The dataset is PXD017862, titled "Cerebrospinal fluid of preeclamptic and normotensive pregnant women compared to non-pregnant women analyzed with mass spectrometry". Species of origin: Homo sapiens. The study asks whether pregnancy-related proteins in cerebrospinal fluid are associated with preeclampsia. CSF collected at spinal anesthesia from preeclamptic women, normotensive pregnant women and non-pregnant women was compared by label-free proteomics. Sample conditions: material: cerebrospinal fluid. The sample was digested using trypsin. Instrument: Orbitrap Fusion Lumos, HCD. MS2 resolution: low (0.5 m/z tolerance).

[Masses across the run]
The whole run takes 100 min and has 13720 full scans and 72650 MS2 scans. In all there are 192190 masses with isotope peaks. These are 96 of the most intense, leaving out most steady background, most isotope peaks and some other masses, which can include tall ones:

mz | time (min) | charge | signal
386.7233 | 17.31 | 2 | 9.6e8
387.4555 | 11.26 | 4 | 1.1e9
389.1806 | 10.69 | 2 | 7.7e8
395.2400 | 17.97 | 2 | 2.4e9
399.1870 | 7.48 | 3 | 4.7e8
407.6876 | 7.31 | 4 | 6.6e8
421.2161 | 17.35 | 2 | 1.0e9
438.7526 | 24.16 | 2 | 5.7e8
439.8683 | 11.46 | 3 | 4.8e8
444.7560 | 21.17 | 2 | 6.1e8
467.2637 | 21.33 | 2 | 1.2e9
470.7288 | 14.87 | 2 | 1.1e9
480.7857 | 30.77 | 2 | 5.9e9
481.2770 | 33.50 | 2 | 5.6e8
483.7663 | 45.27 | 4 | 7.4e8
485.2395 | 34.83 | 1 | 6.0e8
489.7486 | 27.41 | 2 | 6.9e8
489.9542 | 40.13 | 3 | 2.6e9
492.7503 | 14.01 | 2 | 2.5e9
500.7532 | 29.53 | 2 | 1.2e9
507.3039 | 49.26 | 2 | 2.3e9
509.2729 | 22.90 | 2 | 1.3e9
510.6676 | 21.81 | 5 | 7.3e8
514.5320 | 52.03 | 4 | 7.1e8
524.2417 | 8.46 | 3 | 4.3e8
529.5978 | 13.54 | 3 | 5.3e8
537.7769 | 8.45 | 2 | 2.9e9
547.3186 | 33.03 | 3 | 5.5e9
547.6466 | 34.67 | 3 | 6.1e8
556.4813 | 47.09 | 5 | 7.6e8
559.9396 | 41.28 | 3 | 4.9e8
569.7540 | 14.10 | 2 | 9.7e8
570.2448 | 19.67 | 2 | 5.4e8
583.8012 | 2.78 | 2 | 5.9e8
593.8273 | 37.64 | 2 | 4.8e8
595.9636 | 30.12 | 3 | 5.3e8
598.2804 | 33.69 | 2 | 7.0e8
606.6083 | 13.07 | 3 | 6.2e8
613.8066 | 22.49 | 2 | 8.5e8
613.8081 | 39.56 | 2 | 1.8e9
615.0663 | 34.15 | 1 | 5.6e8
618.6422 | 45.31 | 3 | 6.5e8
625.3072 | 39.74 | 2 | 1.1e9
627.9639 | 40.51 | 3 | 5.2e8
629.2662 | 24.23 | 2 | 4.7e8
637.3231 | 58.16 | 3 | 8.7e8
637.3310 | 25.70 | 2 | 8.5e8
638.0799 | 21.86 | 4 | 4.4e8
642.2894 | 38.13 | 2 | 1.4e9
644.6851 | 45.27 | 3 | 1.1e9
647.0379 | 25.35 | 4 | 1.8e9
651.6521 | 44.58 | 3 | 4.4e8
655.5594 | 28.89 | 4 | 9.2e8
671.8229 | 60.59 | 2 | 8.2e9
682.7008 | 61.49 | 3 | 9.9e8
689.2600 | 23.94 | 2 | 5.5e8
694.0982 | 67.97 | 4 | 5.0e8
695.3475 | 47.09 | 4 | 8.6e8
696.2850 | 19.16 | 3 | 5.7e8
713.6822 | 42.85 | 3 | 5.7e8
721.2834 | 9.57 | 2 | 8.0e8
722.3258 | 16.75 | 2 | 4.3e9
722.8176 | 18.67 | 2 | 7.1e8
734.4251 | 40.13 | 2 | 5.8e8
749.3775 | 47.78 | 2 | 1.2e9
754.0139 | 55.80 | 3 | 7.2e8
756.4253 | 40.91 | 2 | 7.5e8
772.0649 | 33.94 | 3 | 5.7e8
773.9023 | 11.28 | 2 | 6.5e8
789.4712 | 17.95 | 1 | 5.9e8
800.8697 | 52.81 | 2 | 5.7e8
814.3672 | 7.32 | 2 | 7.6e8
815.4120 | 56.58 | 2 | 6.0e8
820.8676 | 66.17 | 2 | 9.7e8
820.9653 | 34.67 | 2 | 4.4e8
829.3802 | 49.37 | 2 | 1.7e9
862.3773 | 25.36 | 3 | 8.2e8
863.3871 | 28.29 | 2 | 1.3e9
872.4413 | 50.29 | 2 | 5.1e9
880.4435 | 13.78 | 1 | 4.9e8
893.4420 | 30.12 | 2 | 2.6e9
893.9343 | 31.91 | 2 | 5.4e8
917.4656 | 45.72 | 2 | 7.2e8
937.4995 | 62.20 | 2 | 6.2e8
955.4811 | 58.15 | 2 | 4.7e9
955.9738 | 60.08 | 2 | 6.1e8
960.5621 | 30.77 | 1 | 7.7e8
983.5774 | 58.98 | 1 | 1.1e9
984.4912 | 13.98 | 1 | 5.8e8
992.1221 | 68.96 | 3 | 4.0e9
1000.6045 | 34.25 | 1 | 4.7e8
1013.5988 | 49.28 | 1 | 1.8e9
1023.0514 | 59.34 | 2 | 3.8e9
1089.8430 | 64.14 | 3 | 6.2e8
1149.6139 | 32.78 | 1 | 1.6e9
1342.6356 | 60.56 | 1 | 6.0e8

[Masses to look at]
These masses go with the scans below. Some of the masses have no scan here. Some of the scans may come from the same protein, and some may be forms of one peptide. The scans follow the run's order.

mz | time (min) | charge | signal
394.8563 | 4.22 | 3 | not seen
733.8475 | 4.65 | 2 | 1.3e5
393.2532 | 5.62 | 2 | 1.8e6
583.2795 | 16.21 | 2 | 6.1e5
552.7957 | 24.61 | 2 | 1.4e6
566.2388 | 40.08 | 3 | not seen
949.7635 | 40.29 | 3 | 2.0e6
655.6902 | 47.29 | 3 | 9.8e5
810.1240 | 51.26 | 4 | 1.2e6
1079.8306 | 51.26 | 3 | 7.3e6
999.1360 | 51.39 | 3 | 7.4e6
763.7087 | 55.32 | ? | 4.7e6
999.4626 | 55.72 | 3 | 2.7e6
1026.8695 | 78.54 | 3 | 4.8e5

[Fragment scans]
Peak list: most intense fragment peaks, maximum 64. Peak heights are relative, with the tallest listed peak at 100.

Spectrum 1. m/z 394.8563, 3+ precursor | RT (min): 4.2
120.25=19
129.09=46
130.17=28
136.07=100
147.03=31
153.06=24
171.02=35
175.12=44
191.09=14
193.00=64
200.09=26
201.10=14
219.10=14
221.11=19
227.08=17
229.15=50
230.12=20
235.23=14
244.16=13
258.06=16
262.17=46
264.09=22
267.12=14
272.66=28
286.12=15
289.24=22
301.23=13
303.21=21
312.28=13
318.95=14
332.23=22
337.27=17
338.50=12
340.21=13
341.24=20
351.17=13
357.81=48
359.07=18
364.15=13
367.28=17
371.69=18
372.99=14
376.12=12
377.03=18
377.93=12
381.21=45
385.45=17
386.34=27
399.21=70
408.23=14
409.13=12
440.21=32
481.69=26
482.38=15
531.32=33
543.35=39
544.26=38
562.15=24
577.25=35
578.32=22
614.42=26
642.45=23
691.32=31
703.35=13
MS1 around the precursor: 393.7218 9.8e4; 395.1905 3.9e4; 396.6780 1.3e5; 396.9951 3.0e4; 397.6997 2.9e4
Peptide candidates: {"GYFTHHHQR": "99%"}
Annotated peaks: 175.12 y1, 303.21 y2, 440.21 y3, 577.25 y4, 289.24 y4++, 357.81 y5++, 408.23 y6++, 481.69 y7++, 221.11 b2, 235.23 b4++, 193.00 a2, 340.21 a3, 120.25 F immonium, 136.07 Y immonium

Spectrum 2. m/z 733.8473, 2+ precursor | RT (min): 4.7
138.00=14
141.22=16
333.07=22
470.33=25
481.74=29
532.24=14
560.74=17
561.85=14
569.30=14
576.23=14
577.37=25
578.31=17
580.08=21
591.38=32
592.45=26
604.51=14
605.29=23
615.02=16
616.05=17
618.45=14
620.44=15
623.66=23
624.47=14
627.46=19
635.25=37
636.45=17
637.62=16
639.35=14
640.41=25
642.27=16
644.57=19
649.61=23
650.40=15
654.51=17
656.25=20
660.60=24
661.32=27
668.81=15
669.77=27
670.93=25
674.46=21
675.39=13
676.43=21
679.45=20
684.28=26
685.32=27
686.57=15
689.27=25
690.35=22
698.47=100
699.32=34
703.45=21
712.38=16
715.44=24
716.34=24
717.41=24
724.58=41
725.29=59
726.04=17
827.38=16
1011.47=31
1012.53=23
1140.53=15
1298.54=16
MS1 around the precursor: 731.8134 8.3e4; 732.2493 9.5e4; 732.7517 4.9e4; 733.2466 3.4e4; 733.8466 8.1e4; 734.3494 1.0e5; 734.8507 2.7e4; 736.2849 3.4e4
Peptide candidates: {"APGTEGQ(+0.98)QQVHGEK": "70%", "APGTEGQQ(+0.98)QVHGEK": "20%", "APGTEGQQQ(+0.98)VHGEK": "5%"}
Annotated peaks under the best match: 333.07 y3, 470.33 y4, 569.30 y5, 1011.47 y9, 1140.53 y10, 1298.54 y12, 698.47 y13++, 642.27 b7, 141.22 a2, 724.58 parent-H2O++, 1012.53 y9 13C

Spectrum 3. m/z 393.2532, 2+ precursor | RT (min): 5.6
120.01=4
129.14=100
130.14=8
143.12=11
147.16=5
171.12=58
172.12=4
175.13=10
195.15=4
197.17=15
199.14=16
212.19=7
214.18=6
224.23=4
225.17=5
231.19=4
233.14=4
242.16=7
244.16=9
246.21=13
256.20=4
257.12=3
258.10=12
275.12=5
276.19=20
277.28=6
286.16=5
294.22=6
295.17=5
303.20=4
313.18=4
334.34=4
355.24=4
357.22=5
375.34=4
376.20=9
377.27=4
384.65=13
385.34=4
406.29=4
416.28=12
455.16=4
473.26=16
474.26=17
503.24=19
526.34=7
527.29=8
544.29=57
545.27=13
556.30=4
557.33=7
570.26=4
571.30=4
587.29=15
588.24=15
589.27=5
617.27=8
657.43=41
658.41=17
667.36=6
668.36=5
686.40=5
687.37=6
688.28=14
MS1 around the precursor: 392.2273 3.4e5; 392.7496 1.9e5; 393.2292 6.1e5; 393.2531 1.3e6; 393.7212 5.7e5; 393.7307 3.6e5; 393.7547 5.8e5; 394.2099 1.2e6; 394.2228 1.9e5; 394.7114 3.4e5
Peptide candidates: {"QLAKLGR": "60%", "QLAGKLR": "15%", "something else": "25%"}
Annotated peaks under the best match: 175.13 y1, 473.26 y4, 544.29 y5, 657.43 y6, 242.16 b2, 313.18 b3, 527.29 y5-NH3, 224.23 b2-H2O, 225.17 b2-NH3, 545.27 y5 13C, 658.41 y6 13C

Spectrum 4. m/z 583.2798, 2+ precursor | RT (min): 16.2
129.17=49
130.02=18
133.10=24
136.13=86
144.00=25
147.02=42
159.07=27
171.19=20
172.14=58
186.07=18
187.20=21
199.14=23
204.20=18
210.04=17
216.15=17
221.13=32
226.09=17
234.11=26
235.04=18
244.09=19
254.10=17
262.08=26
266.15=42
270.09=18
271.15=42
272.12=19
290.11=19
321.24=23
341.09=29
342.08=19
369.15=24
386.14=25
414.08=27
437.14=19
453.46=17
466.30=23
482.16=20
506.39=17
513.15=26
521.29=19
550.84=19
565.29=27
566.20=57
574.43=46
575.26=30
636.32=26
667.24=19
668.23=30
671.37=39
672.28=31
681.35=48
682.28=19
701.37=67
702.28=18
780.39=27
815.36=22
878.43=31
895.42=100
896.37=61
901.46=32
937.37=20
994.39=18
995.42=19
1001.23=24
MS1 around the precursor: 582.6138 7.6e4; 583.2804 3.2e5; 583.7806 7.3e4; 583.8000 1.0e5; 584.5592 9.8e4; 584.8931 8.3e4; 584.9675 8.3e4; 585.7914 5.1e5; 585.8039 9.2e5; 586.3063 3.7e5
Peptide candidates: {"NGVDVSTQMSK": "99%"}
Annotated peaks: 147.02 y1, 234.11 y2, 681.35 y6, 780.39 y7, 895.42 y8, 994.39 y9, 172.14 b2, 271.15 b3, 386.14 b4, 129.17 y1-H2O, 216.15 y2-H2O, 254.10 b3-NH3, 369.15 b4-NH3, 144.00 a2, 574.43 parent-H2O++, 682.28 y6 13C, 896.37 y8 13C

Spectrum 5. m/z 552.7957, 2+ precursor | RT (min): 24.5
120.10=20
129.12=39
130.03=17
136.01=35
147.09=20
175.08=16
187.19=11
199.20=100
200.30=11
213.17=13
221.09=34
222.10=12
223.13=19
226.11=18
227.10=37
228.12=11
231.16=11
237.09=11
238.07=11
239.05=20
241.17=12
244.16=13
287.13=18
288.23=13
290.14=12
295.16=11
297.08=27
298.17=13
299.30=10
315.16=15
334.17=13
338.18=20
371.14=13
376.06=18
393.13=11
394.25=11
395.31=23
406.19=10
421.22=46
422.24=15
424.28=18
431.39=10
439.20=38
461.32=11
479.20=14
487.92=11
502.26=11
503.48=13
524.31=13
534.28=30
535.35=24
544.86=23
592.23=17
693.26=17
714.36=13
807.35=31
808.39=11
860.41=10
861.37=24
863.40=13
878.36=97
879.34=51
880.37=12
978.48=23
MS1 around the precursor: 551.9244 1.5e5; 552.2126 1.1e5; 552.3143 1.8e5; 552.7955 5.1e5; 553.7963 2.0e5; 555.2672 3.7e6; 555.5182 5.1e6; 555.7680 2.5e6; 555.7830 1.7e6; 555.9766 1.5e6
Peptide candidates: {"LIANTLCNSR": "99%"}
Annotated peaks: 175.08 y1, 376.06 y3, 479.20 y4, 592.23 y5, 693.26 y6, 807.35 y7, 878.36 y8, 227.10 b2, 244.16 y2-H2O, 860.41 y8-H2O, 861.37 y8-NH3, 394.25 b4-H2O, 199.20 a2, 395.31 b4-NH3 or y7-H2O++, 808.39 y7 13C, 879.34 y8 13C

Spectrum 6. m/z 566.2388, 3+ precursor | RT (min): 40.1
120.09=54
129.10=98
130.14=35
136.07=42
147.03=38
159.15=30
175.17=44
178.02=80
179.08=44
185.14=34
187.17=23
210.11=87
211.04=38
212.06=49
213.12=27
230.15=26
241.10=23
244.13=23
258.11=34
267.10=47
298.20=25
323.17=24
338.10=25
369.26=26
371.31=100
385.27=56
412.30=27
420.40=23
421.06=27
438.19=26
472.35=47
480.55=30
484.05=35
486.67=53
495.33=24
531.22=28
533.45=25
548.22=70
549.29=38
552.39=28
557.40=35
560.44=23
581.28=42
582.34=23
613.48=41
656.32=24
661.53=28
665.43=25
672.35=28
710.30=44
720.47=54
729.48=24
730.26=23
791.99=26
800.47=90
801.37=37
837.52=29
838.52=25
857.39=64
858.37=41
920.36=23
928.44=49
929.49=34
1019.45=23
Peptide candidates: {"PC(+57.02)VDC(+57.02)HAFEFMQR": "99%"}
Annotated peaks: 175.17 y1, 581.28 y4, 710.30 y5, 857.39 y6, 928.44 y7, 533.45 y8++, 613.48 y9++, 720.47 y11++, 480.55 y11+++, 800.47 y12++, 258.11 b2, 385.27 b6++, 230.15 a2, 420.40 y6-H2O++ or b7++, 560.44 parent-H2O+++, 120.09 F immonium, 858.37 y6 13C, 929.49 y7 13C

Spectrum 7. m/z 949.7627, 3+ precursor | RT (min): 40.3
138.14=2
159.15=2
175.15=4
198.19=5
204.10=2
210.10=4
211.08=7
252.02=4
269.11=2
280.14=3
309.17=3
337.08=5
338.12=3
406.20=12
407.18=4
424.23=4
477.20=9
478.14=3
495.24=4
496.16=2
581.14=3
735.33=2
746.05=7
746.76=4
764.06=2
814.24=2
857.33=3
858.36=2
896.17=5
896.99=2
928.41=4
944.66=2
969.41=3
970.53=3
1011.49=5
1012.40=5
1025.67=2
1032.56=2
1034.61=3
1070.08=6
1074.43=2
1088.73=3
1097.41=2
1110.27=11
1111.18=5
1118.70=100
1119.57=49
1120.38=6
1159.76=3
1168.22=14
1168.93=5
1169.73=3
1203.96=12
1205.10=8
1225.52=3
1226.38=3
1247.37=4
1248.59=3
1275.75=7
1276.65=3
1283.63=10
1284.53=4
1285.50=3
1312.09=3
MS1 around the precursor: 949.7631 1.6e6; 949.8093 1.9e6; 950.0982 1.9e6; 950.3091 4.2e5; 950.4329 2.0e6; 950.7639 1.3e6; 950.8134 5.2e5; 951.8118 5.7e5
Relative to scan 6, this peptide measures about 1150.57 Da heavier. The peaks in common include that scan's y1, y4, y6 and y7.
Peptide candidates: {"EPAGSAVPAQSRPC(+57.02)VDC(+57.02)HAFEFMQR": "99%"}
Annotated peaks: 175.15 y1, 581.14 y4, 857.33 y6, 928.41 y7, 1225.52 y9, 1034.61 y16++, 1118.70 y18++, 1168.22 y19++, 1203.96 y20++, 1275.75 y22++, 1110.27 y18-NH3++, 280.14 b3-H2O, 337.08 b4-H2O, 424.23 b5-H2O, 495.24 b6-H2O, 1226.38 y9 13C

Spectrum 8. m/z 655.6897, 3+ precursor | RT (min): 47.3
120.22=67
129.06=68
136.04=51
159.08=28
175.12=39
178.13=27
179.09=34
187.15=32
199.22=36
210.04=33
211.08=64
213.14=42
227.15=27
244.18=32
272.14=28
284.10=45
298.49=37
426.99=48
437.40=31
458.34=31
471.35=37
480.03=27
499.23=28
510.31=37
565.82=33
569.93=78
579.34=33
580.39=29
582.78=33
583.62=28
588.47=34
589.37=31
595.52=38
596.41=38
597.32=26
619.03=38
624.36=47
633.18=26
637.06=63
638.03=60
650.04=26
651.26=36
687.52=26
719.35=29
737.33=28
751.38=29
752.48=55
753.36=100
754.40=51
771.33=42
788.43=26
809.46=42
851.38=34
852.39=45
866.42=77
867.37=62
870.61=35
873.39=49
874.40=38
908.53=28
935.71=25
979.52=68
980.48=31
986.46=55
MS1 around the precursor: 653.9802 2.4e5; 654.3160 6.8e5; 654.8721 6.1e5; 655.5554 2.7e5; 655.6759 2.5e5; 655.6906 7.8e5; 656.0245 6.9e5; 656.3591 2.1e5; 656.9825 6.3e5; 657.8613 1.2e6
Peptide candidates: {"KLFNGQQGIIIQ(+0.98)NFSTR": "95%"}
Annotated peaks: 175.12 y1, 510.31 y4, 624.36 y5, 753.36 y6, 866.42 y7, 979.52 y8, 873.39 b8, 437.40 b8++, 986.46 b9, 719.35 b13-H2O++, 788.43 a7, 650.04 parent-H2O+++, 120.22 F immonium, 754.40 y6 13C, 980.48 y8 13C

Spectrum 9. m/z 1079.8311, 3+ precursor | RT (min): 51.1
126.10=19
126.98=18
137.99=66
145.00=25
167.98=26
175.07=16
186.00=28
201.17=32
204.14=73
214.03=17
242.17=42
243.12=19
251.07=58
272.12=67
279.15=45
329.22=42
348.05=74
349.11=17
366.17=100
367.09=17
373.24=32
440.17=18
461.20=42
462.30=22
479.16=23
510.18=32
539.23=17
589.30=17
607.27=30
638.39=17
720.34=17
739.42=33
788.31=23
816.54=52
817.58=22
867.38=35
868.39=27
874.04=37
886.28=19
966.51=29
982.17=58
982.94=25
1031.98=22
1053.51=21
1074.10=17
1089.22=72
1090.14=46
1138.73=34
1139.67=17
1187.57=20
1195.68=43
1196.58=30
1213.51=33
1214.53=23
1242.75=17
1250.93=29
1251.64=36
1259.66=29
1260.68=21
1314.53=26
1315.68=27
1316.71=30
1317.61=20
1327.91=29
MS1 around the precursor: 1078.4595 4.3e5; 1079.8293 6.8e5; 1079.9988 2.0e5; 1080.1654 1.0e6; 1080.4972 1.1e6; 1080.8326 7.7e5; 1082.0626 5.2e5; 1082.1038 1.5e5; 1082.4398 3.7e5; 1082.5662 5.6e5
Peptide candidates: {"DYSLQIQNVDVTDDGPYTC(+57.02)SVQTQHTPR": "99%"}
Annotated peaks: 175.07 y1, 272.12 y2, 373.24 y3, 510.18 y4, 638.39 y5, 739.42 y6, 867.38 y7, 966.51 y8, 1053.51 y9, 1213.51 y10, 1314.53 y11, 816.54 y14++, 874.04 y15++, 982.17 y17++, 1089.22 y19++, 1138.73 y20++, 1195.68 y21++, 1259.66 y22++, 279.15 b2, 366.17 b3, 479.16 b4, 607.27 b5, 720.34 b6, 348.05 b3-H2O, 461.20 b4-H2O, 589.30 b5-H2O, 251.07 a2, 1074.10 parent-H2O+++, 367.09 b3 13C, 1214.53 y10 13C

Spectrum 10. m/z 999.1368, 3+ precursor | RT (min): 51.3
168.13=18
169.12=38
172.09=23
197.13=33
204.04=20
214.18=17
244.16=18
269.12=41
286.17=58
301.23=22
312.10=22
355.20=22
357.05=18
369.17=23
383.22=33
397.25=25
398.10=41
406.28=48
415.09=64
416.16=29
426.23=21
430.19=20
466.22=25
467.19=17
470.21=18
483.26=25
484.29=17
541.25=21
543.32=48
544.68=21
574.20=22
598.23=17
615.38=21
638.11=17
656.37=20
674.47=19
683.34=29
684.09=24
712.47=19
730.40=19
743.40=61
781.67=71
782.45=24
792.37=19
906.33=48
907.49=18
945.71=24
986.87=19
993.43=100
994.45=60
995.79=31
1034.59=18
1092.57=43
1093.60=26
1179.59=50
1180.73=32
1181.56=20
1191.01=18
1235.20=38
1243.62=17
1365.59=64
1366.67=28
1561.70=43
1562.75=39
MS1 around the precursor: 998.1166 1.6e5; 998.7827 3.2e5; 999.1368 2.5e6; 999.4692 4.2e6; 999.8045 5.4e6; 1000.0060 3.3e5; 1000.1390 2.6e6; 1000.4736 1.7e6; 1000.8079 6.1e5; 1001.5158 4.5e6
Peptide candidates: {"NGNELSDFQTNVDPVGESVSYSIHSTAK": "99%"}
Annotated peaks: 406.28 y4, 543.32 y5, 656.37 y6, 743.40 y7, 906.33 y8, 1092.57 y10, 1179.59 y11, 1365.59 y13, 683.34 y13++, 1561.70 y15, 781.67 y15++, 945.71 y18++, 995.79 y19++, 1191.01 y22++, 172.09 b2, 286.17 b3, 415.09 b4, 615.38 b6, 730.40 b7, 301.23 y3-H2O, 269.12 b3-NH3, 397.25 b4-H2O, 398.10 b4-NH3, 598.23 b6-NH3, 907.49 y8 13C, 1093.60 y10 13C, 1180.73 y11 13C, 1366.67 y13 13C, 1562.75 y15 13C

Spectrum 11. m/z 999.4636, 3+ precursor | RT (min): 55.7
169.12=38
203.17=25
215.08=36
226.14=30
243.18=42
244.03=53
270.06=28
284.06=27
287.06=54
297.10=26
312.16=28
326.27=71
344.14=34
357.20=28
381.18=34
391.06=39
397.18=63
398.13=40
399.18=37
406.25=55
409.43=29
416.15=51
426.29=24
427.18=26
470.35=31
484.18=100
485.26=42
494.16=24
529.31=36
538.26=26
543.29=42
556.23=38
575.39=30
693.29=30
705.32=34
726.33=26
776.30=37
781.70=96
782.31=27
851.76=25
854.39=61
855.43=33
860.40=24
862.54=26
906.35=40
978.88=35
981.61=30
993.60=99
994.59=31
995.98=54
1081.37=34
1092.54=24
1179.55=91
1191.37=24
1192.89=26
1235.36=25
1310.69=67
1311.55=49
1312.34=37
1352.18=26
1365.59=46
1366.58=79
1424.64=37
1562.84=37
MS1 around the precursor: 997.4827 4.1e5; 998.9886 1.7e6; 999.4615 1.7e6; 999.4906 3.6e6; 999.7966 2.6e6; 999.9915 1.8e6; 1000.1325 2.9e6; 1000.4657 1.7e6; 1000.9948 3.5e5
Against scan 10, this peptide measures about 0.98 Da heavier. Shared peaks include scan 10's y5, y8, y10, y11, y13, y15++, y19++ and y22++.
Peptide candidates: {"N(+0.98)GNELSDFQTNVDPVGESVSYSIHSTAK": "75%", "NGN(+0.98)ELSDFQTNVDPVGESVSYSIHSTAK": "10%"}
Annotated peaks under the best match: 406.25 y4, 543.29 y5, 906.35 y8, 1092.54 y10, 1179.55 y11, 1365.59 y13, 781.70 y15++, 995.98 y19++, 1191.37 y22++, 287.06 b3, 416.15 b4, 529.31 b5, 726.33 y7-NH3, 270.06 b3-NH3, 860.40 b8-H2O

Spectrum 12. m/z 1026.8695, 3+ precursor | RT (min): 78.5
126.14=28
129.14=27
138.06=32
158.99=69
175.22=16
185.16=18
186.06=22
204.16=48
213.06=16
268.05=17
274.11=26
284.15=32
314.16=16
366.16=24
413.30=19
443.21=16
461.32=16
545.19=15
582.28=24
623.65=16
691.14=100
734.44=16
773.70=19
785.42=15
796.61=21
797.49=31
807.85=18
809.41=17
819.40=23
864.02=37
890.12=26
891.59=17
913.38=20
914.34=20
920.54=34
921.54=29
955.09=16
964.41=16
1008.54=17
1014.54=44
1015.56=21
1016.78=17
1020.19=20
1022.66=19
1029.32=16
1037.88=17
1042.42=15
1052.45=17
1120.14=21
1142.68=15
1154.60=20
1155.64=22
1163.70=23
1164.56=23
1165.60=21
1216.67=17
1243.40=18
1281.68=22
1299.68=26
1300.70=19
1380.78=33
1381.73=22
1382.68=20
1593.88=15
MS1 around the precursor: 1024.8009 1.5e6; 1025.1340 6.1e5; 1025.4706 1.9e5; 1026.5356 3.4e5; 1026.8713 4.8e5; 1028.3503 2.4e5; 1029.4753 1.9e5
Peptide candidates: {"RLEVTWQTPSTWPDPESFPLKFFLR as its M+1 isotope": "90%"}
Annotated peaks: 175.22 y1, 920.54 y7, 1154.60 y9, 1380.78 y11, 691.14 y11++, 890.12 y14++, 785.42 b6, 913.38 b7, 1014.54 b8, 1299.68 b11, 734.44 b12-H2O++, 129.14 a1, 582.28 y4 or b5-NH3, 1281.68 b11-H2O or y21-H2O++, 158.99 W immonium, 1015.56 b8 13C, 1300.70 b11 13C, 1381.73 y11 13C

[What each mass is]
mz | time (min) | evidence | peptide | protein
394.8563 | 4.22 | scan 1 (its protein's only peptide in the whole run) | GYFTHHHQR | ADAMDEC1 (rests on one peptide)
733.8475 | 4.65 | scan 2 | APGTEGQ(+0.98)QQVHGEK (site uncertain) | FAIM2
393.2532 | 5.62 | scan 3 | QLAKLGR (uncertain) | -
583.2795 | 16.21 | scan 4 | NGVDVSTQMSK | FSTL4
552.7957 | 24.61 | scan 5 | LIANTLCNSR | HABP2
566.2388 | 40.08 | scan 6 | PC(+57.02)VDC(+57.02)HAFEFMQR | NICOL1
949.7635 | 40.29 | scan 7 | EPAGSAVPAQSRPC(+57.02)VDC(+57.02)HAFEFMQR | NICOL1
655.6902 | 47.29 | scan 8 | KLFNGQQGIIIQ(+0.98)NFSTR | NEGR1
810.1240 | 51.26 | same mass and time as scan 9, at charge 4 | DYSLQIQNVDVTDDGPYTC(+57.02)SVQTQHTPR | NEGR1
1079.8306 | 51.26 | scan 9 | DYSLQIQNVDVTDDGPYTC(+57.02)SVQTQHTPR | NEGR1
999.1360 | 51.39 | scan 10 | NGNELSDFQTNVDPVGESVSYSIHSTAK | SIRPA
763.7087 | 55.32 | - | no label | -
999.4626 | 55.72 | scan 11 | N(+0.98)GNELSDFQTNVDPVGESVSYSIHSTAK (site uncertain) | SIRPA
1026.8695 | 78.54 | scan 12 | RLEVTWQTPSTWPDPESFPLKFFLR as its M+1 isotope | CNTFR

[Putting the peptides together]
- Scans 6 and 7: 2 peptides of NELL2-interacting cell ontogeny regulator 1 (NICOL1, Q5BLP8). These scans cover residues 35-59 of its 95 residues.
- Scans 8 and 9: 2 peptides of Neuronal growth regulator 1 (NEGR1, Q7Z3B1). These scans cover residues 100-127 and 263-279 of its 354 residues.